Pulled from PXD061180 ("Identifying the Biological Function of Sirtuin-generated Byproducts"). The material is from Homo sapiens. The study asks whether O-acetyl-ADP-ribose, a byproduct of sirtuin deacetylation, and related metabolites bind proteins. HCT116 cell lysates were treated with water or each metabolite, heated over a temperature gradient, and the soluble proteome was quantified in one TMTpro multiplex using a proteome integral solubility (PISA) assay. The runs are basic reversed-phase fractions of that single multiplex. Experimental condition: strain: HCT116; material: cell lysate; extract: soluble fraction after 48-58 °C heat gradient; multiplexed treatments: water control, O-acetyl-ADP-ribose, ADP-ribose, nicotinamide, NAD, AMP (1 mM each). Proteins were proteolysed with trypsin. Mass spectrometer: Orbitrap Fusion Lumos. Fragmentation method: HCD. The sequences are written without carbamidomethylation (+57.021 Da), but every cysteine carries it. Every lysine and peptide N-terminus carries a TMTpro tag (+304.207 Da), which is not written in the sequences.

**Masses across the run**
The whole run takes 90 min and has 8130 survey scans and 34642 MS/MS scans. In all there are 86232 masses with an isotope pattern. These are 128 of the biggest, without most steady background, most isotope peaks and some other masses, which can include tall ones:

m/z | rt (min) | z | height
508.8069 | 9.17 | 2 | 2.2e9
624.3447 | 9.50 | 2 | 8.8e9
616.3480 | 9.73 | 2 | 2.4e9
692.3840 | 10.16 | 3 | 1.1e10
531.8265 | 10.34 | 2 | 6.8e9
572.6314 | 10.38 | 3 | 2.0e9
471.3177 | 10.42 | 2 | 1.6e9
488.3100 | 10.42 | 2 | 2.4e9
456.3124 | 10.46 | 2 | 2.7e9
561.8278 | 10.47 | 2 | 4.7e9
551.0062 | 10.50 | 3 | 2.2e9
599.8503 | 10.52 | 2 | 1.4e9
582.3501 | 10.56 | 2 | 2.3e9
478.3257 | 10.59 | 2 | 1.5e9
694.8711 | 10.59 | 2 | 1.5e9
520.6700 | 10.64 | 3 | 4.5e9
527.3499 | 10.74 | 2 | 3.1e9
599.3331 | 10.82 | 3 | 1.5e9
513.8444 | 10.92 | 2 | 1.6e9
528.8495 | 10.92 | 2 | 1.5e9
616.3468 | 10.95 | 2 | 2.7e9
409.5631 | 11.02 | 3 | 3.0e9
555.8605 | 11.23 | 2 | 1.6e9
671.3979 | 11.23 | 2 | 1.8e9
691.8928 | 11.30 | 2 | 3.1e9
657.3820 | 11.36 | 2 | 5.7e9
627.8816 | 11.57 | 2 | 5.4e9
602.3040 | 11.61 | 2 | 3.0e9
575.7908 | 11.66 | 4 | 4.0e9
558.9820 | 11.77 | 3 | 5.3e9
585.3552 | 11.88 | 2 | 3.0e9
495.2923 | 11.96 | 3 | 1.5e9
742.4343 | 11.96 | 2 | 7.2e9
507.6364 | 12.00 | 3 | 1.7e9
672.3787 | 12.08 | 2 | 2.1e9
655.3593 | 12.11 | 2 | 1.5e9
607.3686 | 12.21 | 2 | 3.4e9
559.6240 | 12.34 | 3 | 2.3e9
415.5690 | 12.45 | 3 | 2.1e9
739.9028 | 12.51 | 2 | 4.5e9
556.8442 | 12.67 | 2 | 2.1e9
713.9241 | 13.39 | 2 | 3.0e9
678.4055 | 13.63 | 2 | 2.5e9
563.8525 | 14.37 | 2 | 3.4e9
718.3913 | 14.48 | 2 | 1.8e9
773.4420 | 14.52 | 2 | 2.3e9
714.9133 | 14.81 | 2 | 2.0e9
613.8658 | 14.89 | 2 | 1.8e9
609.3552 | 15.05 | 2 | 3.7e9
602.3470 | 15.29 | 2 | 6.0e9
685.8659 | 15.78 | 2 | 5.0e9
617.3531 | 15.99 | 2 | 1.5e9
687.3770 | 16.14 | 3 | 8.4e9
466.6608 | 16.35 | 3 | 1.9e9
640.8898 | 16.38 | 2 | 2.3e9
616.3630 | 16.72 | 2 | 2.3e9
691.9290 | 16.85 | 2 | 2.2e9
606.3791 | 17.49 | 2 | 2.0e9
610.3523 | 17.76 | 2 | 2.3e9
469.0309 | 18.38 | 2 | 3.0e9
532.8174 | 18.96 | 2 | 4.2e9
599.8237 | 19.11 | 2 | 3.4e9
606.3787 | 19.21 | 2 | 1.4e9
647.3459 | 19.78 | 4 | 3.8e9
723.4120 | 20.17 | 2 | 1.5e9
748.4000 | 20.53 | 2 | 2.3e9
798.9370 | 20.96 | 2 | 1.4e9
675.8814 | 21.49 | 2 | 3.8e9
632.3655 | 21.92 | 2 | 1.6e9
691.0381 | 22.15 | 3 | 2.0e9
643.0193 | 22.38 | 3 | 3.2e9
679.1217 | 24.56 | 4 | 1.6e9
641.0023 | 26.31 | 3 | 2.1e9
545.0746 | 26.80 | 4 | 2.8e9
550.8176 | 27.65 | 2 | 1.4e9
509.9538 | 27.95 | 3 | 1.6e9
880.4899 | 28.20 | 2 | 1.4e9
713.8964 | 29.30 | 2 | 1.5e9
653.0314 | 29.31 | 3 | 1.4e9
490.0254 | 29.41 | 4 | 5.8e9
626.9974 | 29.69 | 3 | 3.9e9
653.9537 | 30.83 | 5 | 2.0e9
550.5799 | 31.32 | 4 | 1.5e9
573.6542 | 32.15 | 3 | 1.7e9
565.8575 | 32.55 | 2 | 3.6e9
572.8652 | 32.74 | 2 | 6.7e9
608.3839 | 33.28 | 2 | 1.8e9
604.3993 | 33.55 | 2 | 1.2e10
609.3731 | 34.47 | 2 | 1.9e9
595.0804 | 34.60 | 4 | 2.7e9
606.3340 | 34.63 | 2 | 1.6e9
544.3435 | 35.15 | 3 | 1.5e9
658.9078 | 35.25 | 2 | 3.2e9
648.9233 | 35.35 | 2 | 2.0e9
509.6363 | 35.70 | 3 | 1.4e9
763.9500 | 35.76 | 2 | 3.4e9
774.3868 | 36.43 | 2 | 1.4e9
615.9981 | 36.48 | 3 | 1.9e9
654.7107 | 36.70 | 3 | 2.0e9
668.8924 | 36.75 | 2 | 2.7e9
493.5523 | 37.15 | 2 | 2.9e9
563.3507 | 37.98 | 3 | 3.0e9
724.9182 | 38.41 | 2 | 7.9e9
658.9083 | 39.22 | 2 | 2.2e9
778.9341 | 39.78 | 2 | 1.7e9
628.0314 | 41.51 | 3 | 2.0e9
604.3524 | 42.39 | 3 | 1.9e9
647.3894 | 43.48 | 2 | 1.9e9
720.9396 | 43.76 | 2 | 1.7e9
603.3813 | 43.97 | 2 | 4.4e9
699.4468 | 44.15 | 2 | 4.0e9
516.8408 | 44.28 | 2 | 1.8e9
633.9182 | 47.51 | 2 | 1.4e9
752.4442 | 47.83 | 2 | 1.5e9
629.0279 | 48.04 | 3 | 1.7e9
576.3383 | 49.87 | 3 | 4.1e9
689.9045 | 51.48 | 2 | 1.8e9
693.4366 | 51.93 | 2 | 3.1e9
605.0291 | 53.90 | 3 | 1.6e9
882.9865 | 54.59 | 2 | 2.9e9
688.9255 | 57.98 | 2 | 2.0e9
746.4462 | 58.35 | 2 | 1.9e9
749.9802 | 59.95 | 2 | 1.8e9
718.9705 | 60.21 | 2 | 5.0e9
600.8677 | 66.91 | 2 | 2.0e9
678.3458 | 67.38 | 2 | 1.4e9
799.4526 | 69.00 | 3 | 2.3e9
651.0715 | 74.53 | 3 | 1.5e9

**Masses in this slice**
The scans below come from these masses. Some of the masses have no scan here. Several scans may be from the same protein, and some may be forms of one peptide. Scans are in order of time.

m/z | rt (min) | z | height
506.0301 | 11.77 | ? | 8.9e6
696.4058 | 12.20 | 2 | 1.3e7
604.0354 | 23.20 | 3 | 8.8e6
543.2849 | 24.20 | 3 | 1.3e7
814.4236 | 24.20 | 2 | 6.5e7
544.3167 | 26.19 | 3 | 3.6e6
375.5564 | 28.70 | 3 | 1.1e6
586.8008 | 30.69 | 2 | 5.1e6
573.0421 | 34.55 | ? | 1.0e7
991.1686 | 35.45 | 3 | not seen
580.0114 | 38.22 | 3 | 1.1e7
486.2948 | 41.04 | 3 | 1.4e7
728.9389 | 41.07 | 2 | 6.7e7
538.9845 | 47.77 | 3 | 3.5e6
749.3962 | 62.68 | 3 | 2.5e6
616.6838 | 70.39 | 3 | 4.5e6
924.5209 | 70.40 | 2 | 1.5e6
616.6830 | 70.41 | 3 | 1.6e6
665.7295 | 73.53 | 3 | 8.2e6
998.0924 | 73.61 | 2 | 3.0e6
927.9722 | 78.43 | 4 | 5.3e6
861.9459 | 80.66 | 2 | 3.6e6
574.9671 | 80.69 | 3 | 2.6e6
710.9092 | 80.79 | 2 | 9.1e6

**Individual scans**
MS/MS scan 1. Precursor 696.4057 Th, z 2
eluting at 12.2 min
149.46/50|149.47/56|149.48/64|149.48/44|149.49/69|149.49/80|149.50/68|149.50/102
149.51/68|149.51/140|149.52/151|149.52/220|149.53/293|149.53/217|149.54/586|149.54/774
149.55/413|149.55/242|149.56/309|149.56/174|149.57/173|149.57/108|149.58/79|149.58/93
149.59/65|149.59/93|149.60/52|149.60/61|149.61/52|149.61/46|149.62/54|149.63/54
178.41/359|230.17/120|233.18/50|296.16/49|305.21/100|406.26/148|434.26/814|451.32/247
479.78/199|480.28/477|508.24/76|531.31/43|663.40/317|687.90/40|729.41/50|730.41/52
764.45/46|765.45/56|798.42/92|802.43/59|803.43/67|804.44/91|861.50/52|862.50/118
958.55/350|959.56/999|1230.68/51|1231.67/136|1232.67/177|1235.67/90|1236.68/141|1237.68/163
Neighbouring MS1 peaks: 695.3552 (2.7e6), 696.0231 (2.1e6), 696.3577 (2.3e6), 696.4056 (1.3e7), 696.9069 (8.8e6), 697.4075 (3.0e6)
Peak assignments:
- y1, 451.32
- y3, 663.40
- y4, 764.45
- y5, 861.50
- y6, 958.55
- y6++, 479.78
- b1, 434.26
- b2, 531.31
- b4, 729.41
- a1, 406.26
- int. PPT, 296.16
- int. PPTPD, 508.24
- cleaved tag, 305.21
First choice: EPPTPDK, good
From: Protein ERGIC-53 (LMAN1, P49257)

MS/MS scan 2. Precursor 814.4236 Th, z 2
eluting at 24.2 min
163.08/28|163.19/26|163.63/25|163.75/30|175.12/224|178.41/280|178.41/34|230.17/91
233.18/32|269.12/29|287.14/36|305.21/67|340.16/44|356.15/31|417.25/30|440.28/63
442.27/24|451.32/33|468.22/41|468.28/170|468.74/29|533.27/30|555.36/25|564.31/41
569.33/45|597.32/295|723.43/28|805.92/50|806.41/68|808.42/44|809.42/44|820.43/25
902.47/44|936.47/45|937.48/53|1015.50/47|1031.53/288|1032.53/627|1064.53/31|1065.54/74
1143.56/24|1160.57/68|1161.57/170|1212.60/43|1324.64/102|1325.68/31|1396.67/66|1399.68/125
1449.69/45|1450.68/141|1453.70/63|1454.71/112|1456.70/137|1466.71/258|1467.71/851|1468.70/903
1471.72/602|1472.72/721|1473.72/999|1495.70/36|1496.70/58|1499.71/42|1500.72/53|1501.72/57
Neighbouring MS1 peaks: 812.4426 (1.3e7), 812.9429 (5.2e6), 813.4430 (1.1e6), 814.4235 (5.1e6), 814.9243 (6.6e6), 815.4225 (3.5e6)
Peak assignments:
- y1, 175.12
- y3, 417.25
- y4, 564.31
- y6, 820.43
- y8, 1031.53
- y9, 1160.57
- b1, 468.28
- b2, 597.32
- b4, 808.42
- b5, 936.47
- b6, 1064.53
- y2-NH3, 287.14
- a1, 440.28
- a2, 569.33
- cleaved tag, 305.21
- b4 isotope, 809.42
- b5 isotope, 937.48
First choice: YEPNQQFLER, firm
From: 1-phosphatidylinositol 4,5-bisphosphate phosphodiesterase beta-3 (PLCB3, Q01970)

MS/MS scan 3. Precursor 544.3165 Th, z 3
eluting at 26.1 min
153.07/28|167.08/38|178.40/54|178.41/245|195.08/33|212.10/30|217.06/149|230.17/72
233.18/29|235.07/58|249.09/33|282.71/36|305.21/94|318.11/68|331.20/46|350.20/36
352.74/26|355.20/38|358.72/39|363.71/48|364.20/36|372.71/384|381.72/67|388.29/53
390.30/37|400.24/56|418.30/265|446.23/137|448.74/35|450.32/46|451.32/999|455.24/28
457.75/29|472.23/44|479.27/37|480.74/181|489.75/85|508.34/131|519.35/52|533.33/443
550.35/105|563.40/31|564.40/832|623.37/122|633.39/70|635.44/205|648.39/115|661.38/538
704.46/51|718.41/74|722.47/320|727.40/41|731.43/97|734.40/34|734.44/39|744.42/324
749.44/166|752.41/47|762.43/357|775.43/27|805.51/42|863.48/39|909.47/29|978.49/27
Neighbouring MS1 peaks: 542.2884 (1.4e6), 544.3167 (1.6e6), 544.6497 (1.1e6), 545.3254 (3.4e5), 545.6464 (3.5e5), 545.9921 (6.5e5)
Peak assignments:
- y1, 451.32
- y2, 564.40
- y2++, 282.71
- y3, 635.44
- y4, 722.47
- b1, 418.30
- b2, 533.33
- b3, 661.38
- b4, 762.43
- b5, 909.47
- y4-H2O, 704.46
- y4-H2O++, 352.74
- y5-CH4SO, 805.51
- b4-H2O, 744.42
- b6-H2O, 978.49
- a1, 390.30
- a3, 633.39
- a4, 734.44
- int. M[+15.9949]S-H2O, 217.06
- int. M[+15.9949]S, 235.07
- int. TM[+15.9949], 249.09
- cleaved tag, 305.21
First choice: LDQTM[+15.9949]SALK, firm
From: SLAIN motif-containing protein 2 (SLAIN2, Q9P270)

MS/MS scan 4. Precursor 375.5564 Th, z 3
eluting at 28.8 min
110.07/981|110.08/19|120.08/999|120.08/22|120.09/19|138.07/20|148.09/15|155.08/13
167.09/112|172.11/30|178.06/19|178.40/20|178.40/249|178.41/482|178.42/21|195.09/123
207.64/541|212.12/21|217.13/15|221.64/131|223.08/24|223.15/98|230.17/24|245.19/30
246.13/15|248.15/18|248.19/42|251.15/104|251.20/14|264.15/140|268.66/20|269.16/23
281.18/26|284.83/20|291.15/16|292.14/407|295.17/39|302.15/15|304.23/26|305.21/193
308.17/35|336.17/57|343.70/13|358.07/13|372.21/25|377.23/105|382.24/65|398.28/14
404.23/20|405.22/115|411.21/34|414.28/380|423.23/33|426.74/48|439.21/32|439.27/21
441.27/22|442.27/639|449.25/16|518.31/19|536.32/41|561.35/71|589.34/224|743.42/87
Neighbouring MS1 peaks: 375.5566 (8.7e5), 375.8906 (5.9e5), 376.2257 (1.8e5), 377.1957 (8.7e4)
Peak assignments:
- y2, 245.19
- y3, 382.24
- y4, 439.27
- y5, 536.32
- y5++, 268.66
- b1, 442.27
- b1++, 221.64
- b2, 589.34
- b2++, 295.17
- b3++, 343.70
- b4, 743.42
- b4++, 372.21
- a1, 414.28
- a2, 561.35
- int. PG, 155.08
- int. GH-CO, 167.09
- int. GH, 195.09
- int. HL-CO, 223.15
- int. HL, 251.15
- int. PGH, 292.14
- int. FPG, 302.15
- int. GHL, 308.17
- int. PGHL, 405.22
- int. FPGH, 439.21
- imm H, 110.07
- imm F, 120.08
- cleaved tag, 305.21
First choice: HFPGHLL, good
From: Leucyl-cystinyl aminopeptidase (LNPEP, Q9UIQ6)

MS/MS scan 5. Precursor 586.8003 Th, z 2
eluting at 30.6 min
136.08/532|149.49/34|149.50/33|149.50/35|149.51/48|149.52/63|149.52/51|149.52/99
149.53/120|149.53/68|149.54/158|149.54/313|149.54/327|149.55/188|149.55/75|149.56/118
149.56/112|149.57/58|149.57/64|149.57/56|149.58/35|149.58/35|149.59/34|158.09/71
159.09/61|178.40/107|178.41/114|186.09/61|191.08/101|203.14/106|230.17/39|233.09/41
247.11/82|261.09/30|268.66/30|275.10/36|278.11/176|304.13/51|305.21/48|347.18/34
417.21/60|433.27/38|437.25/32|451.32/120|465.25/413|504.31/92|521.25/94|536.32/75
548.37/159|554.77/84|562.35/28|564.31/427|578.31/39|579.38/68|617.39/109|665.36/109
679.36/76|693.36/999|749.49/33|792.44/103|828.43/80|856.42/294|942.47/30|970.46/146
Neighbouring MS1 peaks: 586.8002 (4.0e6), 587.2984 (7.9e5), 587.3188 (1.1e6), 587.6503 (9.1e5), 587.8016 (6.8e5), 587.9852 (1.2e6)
Peak assignments:
- y2, 203.14
- b1, 465.25
- b2, 564.31
- b3, 693.36
- b4, 856.42
- b5, 970.46
- a1, 437.25
- a2, 536.32
- a3, 665.36
- a4, 828.43
- a5, 942.47
- int. NA-CO, 158.09
- int. NA, 186.09
- int. YN, 278.11
- imm Y, 136.08
- cleaved tag, 305.21
First choice: CVEYNAL, good
From: Pre-mRNA-splicing factor 18 (PRPF18, Q99633)

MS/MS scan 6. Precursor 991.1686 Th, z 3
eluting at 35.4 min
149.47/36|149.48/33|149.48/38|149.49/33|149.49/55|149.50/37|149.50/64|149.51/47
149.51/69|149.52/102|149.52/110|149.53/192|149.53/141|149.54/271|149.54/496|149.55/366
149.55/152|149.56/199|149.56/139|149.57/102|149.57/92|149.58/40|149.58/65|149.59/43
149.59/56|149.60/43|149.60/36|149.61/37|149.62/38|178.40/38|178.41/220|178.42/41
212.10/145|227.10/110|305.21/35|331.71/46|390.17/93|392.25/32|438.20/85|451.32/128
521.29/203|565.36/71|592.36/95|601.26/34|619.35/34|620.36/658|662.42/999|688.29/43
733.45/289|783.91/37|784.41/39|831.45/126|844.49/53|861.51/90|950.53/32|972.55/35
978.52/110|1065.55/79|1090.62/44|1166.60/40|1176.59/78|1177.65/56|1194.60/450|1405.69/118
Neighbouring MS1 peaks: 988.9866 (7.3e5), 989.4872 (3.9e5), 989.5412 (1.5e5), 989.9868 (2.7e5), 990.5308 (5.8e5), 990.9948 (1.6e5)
Peak assignments:
- y1, 451.32
- y2, 565.36
- y3, 662.42
- y3++, 331.71
- y4, 733.45
- y5, 861.51
- y7, 1090.62
- y8, 1177.65
- y11++, 783.91
- y18++, 1176.59
- b1, 392.25
- b2, 521.29
- b3, 620.36
- b5, 831.45
- b6, 978.52
- b7, 1065.55
- b8, 1194.60
- b10, 1405.69
- y5-NH3, 844.49
- y6-NH3, 972.55
- a3, 592.36
- a6, 950.53
- a8, 1166.60
- int. PN, 212.10
- int. EP, 227.10
- int. PEY, 390.17
- int. EPNP, 438.20
- int. PNPEY, 601.26
- int. PNPEYS, 688.29
- cleaved tag, 305.21
- y11++ isotope, 784.41
First choice: SEVPNFSEPNPEYSTQQAPNK, firm
From: SOSS complex subunit B1 (NABP2, Q9BQ15)

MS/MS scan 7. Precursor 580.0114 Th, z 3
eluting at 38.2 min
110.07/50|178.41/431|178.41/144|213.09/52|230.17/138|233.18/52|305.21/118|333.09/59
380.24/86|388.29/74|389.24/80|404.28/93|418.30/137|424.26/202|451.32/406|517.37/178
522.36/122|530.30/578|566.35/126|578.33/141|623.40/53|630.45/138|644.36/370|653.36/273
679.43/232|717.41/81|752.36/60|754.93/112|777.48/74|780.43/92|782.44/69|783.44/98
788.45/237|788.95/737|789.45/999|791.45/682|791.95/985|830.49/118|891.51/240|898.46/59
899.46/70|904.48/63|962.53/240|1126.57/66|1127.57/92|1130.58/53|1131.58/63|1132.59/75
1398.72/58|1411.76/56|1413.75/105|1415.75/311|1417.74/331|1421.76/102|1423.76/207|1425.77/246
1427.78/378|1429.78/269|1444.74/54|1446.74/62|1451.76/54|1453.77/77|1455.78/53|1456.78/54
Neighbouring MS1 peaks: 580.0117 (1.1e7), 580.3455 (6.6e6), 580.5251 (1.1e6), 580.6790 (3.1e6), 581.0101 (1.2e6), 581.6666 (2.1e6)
Peak assignments:
- y1, 451.32
- y2, 566.35
- y3, 679.43
- y5, 891.51
- b1, 418.30
- b2, 578.33
- b4++, 424.26
- b6++, 530.30
- b8++, 644.36
- b4-NH3, 830.49
- cleaved tag, 305.21
First choice: LCLRPDIDK, firm
From: 1-phosphatidylinositol 4,5-bisphosphate phosphodiesterase beta-3 (PLCB3, Q01970)

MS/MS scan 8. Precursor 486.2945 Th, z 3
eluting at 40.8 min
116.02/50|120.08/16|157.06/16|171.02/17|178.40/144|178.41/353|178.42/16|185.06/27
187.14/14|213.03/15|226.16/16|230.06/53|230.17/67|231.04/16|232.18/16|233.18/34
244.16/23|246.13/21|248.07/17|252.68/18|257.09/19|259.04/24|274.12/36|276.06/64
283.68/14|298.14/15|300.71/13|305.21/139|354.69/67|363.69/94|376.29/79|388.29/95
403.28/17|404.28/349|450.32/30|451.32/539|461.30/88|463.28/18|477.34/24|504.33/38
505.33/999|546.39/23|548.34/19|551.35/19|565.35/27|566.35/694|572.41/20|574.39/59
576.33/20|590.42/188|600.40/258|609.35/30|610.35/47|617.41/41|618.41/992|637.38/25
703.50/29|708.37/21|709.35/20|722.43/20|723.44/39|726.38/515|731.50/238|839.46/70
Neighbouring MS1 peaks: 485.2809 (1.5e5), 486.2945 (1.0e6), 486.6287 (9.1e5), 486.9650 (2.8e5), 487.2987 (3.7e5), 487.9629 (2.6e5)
Peak assignments:
- y1, 451.32
- y1++, 226.16
- y2, 566.35
- y2++, 283.68
- y3, 726.38
- y3++, 363.69
- y4, 839.46
- b1, 404.28
- b2, 505.33
- b3, 618.41
- b4, 731.50
- y2-H2O, 548.34
- y3-H2O, 708.37
- y3-NH3, 709.35
- y3-H2O++, 354.69
- b3-H2O, 600.40
- a1, 376.29
- a2, 477.34
- a3, 590.42
- a4, 703.50
- int. LC-CO, 246.13
- int. CD-CO, 248.07
- int. LC, 274.12
- int. CD, 276.06
- cleaved tag, 305.21
First choice: VTILCDK, firm
From: Polyadenylate-binding protein 2 (PABPN1, Q86U42) (or a close relative)

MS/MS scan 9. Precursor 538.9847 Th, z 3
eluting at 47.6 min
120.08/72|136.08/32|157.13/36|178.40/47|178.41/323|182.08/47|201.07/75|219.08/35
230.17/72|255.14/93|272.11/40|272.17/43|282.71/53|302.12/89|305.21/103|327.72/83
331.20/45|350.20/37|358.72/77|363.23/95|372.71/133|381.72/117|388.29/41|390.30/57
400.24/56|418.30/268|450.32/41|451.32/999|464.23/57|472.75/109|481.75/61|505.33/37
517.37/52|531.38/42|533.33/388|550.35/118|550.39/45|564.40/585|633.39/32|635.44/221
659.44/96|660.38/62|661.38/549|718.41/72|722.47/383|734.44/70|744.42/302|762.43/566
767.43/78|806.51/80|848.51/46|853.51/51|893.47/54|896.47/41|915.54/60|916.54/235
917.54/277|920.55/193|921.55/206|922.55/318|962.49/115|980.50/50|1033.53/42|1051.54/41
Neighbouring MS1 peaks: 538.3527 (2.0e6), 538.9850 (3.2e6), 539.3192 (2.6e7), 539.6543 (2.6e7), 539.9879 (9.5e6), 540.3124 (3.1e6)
Against scan 3, the neutral mass is about 16.00 Da lighter. The peaks in common include scan 3's b2, b3, b4, y1, y2, y2++, y3 and y4. Moved by the same mass: that scan's b5 to 893.47.
Peak assignments:
- y1, 451.32
- y2, 564.40
- y2++, 282.71
- y3, 635.44
- y4, 722.47
- y5, 853.51
- b1, 418.30
- b2, 533.33
- b3, 661.38
- b4, 762.43
- b5, 893.47
- b6, 980.50
- b7, 1051.54
- b4-H2O, 744.42
- b6-H2O, 962.49
- b7-H2O, 1033.53
- a1, 390.30
- a2, 505.33
- a3, 633.39
- a4, 734.44
- int. MS-H2O, 201.07
- int. MS, 219.08
- cleaved tag, 305.21
First choice: LDQTMSALK, firm
From: SLAIN motif-containing protein 2 (SLAIN2, Q9P270)

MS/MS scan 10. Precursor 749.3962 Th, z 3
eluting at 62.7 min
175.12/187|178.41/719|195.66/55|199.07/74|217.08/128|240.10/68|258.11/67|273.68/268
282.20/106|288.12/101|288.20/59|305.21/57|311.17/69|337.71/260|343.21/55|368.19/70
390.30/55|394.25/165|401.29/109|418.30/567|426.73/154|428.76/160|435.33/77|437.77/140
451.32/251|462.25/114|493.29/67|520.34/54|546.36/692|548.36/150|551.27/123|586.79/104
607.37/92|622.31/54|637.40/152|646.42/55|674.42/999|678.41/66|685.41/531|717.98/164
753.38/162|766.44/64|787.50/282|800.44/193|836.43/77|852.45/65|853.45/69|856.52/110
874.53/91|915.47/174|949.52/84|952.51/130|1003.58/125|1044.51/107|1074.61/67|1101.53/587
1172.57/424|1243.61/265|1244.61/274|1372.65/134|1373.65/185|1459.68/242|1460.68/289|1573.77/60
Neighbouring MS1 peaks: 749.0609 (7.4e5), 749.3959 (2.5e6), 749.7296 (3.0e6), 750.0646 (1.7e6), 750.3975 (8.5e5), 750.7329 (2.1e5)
Peak assignments:
- y1, 175.12
- y2, 288.20
- y3, 401.29
- y4, 548.36
- y5, 685.41
- y5++, 343.21
- y6, 800.44
- y7, 915.47
- y8, 1044.51
- y9, 1101.53
- y9++, 551.27
- y10, 1172.57
- y10++, 586.79
- y11, 1243.61
- y11++, 622.31
- y12, 1372.65
- y13, 1459.68
- b1, 418.30
- b2, 546.36
- b3, 674.42
- b4, 787.50
- b5, 874.53
- b6, 1003.58
- b7, 1074.61
- b5-H2O, 856.52
- a1, 390.30
- a3, 646.42
- int. SE-H2O, 199.07
- int. SE, 217.08
- int. AGE-H2O, 240.10
- int. AGE, 258.11
- int. SEA, 288.12
- cleaved tag, 305.21
- y11 isotope, 1244.61
- y12 isotope, 1373.65
- y13 isotope, 1460.68
First choice: IQQLSEAAGEDDHFLIR, firm
From: RAB7A-interacting MON1-CCZ1 complex subunit 1 (RIMOC1, A6NDU8)

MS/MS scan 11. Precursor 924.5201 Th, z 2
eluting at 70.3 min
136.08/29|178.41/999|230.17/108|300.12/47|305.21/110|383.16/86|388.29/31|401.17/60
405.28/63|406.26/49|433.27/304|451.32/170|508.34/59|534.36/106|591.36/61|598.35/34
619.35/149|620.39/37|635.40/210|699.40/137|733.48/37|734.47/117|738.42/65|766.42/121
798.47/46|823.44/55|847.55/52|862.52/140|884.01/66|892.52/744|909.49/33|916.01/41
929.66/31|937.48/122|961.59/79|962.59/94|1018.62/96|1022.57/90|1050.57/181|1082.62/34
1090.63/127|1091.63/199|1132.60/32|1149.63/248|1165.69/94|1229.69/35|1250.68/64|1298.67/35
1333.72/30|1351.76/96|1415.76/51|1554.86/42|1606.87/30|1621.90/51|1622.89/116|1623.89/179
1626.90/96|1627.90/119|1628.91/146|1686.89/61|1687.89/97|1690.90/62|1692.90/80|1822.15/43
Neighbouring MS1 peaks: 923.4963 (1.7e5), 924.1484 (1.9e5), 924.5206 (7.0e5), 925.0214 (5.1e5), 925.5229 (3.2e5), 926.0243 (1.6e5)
Peak assignments:
- y1, 451.32
- y2, 598.35
- y3, 699.40
- y4, 798.47
- y7, 1082.62
- y8, 1229.69
- y9, 1415.76
- b1, 433.27
- b2, 619.35
- b3, 766.42
- b4, 823.44
- b5, 937.48
- b6, 1050.57
- b7, 1149.63
- b8, 1250.68
- y2-CH4SO, 534.36
- y3-CH4SO, 635.40
- y4-CH4SO, 734.47
- y5-CH4SO, 847.55
- y7-CH4SO, 1018.62
- y8-CH4SO, 1165.69
- y9-CH4SO, 1351.76
- b7-NH3, 1132.60
- b9-CH4SO, 1333.72
- a1, 405.28
- a2, 591.36
- a3, 738.42
- a5, 909.49
- a6, 1022.57
- precursor-CH4SO++, 892.52
- precursor-NH3++, 916.01
- cleaved tag, 305.21
First choice: QWFGNLVTM[+15.9949]K, firm
From: Leucyl-cystinyl aminopeptidase (LNPEP, Q9UIQ6)

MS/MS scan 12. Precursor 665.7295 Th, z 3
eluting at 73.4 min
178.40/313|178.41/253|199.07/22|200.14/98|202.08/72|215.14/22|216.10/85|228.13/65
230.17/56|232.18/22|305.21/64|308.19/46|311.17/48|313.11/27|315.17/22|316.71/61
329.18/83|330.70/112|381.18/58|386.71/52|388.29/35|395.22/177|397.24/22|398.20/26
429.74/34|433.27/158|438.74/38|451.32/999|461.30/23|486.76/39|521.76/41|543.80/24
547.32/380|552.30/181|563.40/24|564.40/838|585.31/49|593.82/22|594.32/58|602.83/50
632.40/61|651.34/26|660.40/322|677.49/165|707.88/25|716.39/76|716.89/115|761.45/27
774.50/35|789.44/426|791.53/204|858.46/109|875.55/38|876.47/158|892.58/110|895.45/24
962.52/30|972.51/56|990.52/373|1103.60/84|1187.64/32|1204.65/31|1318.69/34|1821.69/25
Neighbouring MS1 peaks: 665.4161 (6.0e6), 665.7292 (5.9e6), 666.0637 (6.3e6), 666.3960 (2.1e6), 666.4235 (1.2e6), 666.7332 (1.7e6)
Peak assignments:
- y1, 451.32
- y2, 564.40
- y3, 677.49
- y4, 791.53
- y5, 892.58
- b1, 433.27
- b2, 547.32
- b3, 660.40
- b4, 789.44
- b5, 876.47
- b6, 990.52
- b7, 1103.60
- b8, 1204.65
- b9, 1318.69
- y4-NH3, 774.50
- y5-NH3, 875.55
- b5-H2O, 858.46
- b6-H2O, 972.51
- a3, 632.40
- a4, 761.45
- a6, 962.52
- int. NL-CO, 200.14
- int. SN, 202.08
- int. LT, 215.14
- int. TN, 216.10
- int. NL, 228.13
- int. NLT-H2O, 311.17
- int. SNL, 315.17
- int. NLT, 329.18
- cleaved tag, 305.21
First choice: QNLESNLTNLIK, firm
From: E3 ubiquitin-protein ligase Midline-1 (MID1, O15344)

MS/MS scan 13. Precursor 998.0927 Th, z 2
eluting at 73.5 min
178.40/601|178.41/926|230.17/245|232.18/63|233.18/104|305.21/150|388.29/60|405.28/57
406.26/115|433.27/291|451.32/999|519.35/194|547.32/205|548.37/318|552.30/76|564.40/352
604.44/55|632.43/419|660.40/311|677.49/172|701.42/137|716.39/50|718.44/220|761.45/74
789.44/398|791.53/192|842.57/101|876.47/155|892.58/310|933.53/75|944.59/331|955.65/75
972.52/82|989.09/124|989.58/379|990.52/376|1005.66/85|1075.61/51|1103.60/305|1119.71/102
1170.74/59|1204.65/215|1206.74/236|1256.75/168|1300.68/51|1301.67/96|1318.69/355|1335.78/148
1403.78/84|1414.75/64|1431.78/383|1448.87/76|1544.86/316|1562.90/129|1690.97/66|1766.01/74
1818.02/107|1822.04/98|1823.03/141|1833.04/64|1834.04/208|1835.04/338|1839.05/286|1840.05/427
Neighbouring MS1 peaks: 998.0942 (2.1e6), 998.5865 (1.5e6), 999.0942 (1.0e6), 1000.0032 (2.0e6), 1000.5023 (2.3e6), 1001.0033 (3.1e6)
Same neutral mass as scan 12, in a different charge state and at about the same time. The peaks in common include that scan's b7, b8, b9, y1, y2, y3, y4 and y5.
Peak assignments:
- y1, 451.32
- y2, 564.40
- y3, 677.49
- y4, 791.53
- y5, 892.58
- y6, 1005.66
- y7, 1119.71
- y8, 1206.74
- y9, 1335.78
- y10, 1448.87
- y11, 1562.90
- b1, 433.27
- b2, 547.32
- b3, 660.40
- b4, 789.44
- b5, 876.47
- b6, 990.52
- b7, 1103.60
- b8, 1204.65
- b9, 1318.69
- b10, 1431.78
- b11, 1544.86
- b9-H2O, 1300.68
- b9-NH3, 1301.67
- b10-NH3, 1414.75
- a1, 405.28
- a4, 761.45
- a7, 1075.61
- a10, 1403.78
- precursor-H2O++, 989.09
- precursor-NH3++, 989.58
- cleaved tag, 305.21
First choice: QNLESNLTNLIK, firm
From: E3 ubiquitin-protein ligase Midline-1 (MID1, O15344)

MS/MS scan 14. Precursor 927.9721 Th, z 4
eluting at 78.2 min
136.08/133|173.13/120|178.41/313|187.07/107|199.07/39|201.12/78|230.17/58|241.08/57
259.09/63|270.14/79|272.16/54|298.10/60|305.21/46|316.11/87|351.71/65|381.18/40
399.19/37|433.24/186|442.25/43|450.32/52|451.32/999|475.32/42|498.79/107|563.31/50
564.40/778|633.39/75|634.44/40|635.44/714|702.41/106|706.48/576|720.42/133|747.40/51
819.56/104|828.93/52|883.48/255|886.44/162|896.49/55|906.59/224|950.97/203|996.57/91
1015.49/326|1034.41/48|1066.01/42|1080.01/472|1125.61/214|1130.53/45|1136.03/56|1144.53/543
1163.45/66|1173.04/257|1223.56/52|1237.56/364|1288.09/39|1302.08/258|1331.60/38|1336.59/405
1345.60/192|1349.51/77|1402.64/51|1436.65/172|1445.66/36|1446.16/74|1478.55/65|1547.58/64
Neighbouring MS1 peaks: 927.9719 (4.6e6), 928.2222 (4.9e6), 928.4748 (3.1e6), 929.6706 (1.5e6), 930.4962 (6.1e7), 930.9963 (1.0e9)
Peak assignments:
- y1, 451.32
- y2, 564.40
- y3, 635.44
- y4, 706.48
- y5, 819.56
- y6, 906.59
- b2, 475.32
- b4, 633.39
- b5, 720.42
- b6, 883.48
- b7, 996.57
- b8, 1125.61
- b11++, 747.40
- b12++, 828.93
- b13++, 886.44
- b14++, 950.97
- b15++, 1015.49
- b16++, 1080.01
- b17++, 1144.53
- b18++, 1173.04
- b19++, 1237.56
- b20++, 1302.08
- b21++, 1345.60
- b23++, 1445.66
- b5-H2O, 702.41
- b17-NH3++, 1136.03
- b21-H2O++, 1336.59
- b23-H2O++, 1436.65
- int. LS-CO, 173.13
- int. EG, 187.07
- int. LS, 201.12
- int. EE-H2O, 241.08
- int. EE, 259.09
- int. LSA, 272.16
- int. EEG-H2O, 298.10
- int. EEG, 316.11
- imm Y, 136.08
- cleaved tag, 305.21
- b23++ isotope, 1446.16
First choice: GLSASYLEPDRYDEEEEGEESISLAAIK, firm
From: RNA polymerase-associated protein LEO1 (LEO1, Q8WVC0)

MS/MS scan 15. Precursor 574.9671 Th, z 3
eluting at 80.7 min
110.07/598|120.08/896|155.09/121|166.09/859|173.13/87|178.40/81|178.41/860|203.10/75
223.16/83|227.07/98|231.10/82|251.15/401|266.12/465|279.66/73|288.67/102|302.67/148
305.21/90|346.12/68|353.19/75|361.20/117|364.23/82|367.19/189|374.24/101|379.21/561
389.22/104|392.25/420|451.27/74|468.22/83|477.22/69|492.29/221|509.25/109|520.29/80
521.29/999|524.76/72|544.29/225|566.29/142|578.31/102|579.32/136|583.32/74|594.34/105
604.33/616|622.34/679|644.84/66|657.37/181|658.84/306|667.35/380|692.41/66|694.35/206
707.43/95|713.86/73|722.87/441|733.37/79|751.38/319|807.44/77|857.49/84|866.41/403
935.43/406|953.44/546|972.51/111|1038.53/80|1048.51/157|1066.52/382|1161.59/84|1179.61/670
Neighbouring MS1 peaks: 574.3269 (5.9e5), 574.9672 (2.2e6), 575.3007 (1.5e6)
Peak assignments:
- y1, 166.09
- y4, 544.29
- y5, 657.37
- y7, 857.49
- y8, 972.51
- b1, 392.25
- b2, 521.29
- b3, 622.34
- b4, 751.38
- b5, 866.41
- b6, 953.44
- b7, 1066.52
- b8, 1179.61
- b9++, 658.84
- b10++, 722.87
- y3-H2O, 389.22
- b3-H2O, 604.33
- b4-H2O, 733.37
- b6-H2O, 935.43
- b7-H2O, 1048.51
- b8-H2O, 1161.59
- b10-H2O++, 713.86
- a3, 594.34
- a7, 1038.53
- int. ET-CO, 203.10
- int. LH-CO, 223.16
- int. ET, 231.10
- int. LH, 251.15
- int. HQ, 266.12
- int. TED, 346.12
- int. ILH, 364.23
- int. LHQ, 379.21
- int. SILH, 451.27
- int. ILHQ, 492.29
- imm H, 110.07
- imm F, 120.08
- cleaved tag, 305.21
First choice: SETEDSILHQLF, firm
From: DCC-interacting protein 13-alpha (APPL1, Q9UKG1)

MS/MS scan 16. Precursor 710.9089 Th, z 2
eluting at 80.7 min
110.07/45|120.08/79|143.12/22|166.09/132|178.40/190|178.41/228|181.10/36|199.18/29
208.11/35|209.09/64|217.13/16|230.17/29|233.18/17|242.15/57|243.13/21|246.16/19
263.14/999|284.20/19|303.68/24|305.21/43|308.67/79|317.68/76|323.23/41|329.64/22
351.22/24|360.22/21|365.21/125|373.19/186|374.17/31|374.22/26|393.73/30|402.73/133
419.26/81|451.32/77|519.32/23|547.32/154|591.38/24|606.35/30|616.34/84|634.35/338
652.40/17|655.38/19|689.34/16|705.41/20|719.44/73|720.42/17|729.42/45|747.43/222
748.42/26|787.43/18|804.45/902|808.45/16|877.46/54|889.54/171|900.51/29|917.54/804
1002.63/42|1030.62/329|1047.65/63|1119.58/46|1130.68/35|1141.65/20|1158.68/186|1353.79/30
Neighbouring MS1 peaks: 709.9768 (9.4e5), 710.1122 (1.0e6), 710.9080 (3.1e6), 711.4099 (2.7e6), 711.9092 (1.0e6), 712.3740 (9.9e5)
Peak assignments:
- y1, 166.09
- y2, 263.14
- b1, 419.26
- b2, 547.32
- b3, 634.35
- b4, 747.43
- b5, 804.45
- b6, 917.54
- b7, 1030.62
- b8, 1158.68
- y3-H2O, 373.19
- y3-NH3, 374.17
- b3-H2O, 616.34
- b4-H2O, 729.42
- b5-NH3, 787.43
- b6-NH3, 900.51
- b8-NH3, 1141.65
- a2, 519.32
- a3, 606.35
- a4, 719.44
- a6, 889.54
- a7, 1002.63
- a8, 1130.68
- int. IQ, 242.15
- int. IGL, 284.20
- imm F, 120.08
- cleaved tag, 305.21
First choice: NQSIGLIQPF, firm
From: Leucyl-cystinyl aminopeptidase (LNPEP, Q9UIQ6)

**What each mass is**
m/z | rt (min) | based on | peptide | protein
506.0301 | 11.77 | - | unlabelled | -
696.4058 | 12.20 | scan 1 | EPPTPDK | LMAN1
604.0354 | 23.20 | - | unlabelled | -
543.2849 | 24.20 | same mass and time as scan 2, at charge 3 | YEPNQQFLER | PLCB3
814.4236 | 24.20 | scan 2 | YEPNQQFLER | PLCB3
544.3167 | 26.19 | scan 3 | LDQTM[+15.9949]SALK | SLAIN2
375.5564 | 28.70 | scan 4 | HFPGHLL | LNPEP
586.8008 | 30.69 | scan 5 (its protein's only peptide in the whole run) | CVEYNAL | PRPF18 (rests on one peptide)
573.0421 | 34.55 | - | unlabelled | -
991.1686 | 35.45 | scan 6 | SEVPNFSEPNPEYSTQQAPNK | NABP2
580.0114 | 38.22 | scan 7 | LCLRPDIDK | PLCB3
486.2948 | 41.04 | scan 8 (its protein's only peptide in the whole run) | VTILCDK | PABPN1 (or a close relative) (rests on one peptide)
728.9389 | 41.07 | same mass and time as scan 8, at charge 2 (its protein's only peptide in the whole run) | VTILCDK | PABPN1 (or a close relative) (rests on one peptide)
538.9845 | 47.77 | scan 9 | LDQTMSALK | SLAIN2
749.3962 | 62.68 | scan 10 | IQQLSEAAGEDDHFLIR | RIMOC1
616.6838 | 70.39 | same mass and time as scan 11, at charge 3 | QWFGNLVTM[+15.9949]K | LNPEP
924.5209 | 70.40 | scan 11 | QWFGNLVTM[+15.9949]K | LNPEP
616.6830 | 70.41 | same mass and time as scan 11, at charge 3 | QWFGNLVTM[+15.9949]K | LNPEP
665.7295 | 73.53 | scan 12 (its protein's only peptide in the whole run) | QNLESNLTNLIK | MID1 (rests on one peptide)
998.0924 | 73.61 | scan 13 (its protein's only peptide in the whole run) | QNLESNLTNLIK | MID1 (rests on one peptide)
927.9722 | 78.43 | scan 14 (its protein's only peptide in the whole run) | GLSASYLEPDRYDEEEEGEESISLAAIK | LEO1 (rests on one peptide)
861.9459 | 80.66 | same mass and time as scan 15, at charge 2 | SETEDSILHQLF | APPL1
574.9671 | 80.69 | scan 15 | SETEDSILHQLF | APPL1
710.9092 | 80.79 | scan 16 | NQSIGLIQPF | LNPEP

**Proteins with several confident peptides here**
- Scans 2 and 7: 2 peptides of 1-phosphatidylinositol 4,5-bisphosphate phosphodiesterase beta-3 (PLCB3, Q01970). These scans cover residues 220-228 and 279-288 of its 1234 residues.
- Scans 4, 11 and 16: 3 peptides of Leucyl-cystinyl aminopeptidase (LNPEP, Q9UIQ6). These scans cover residues 145-154, 469-478 and 934-940 of its 1025 residues.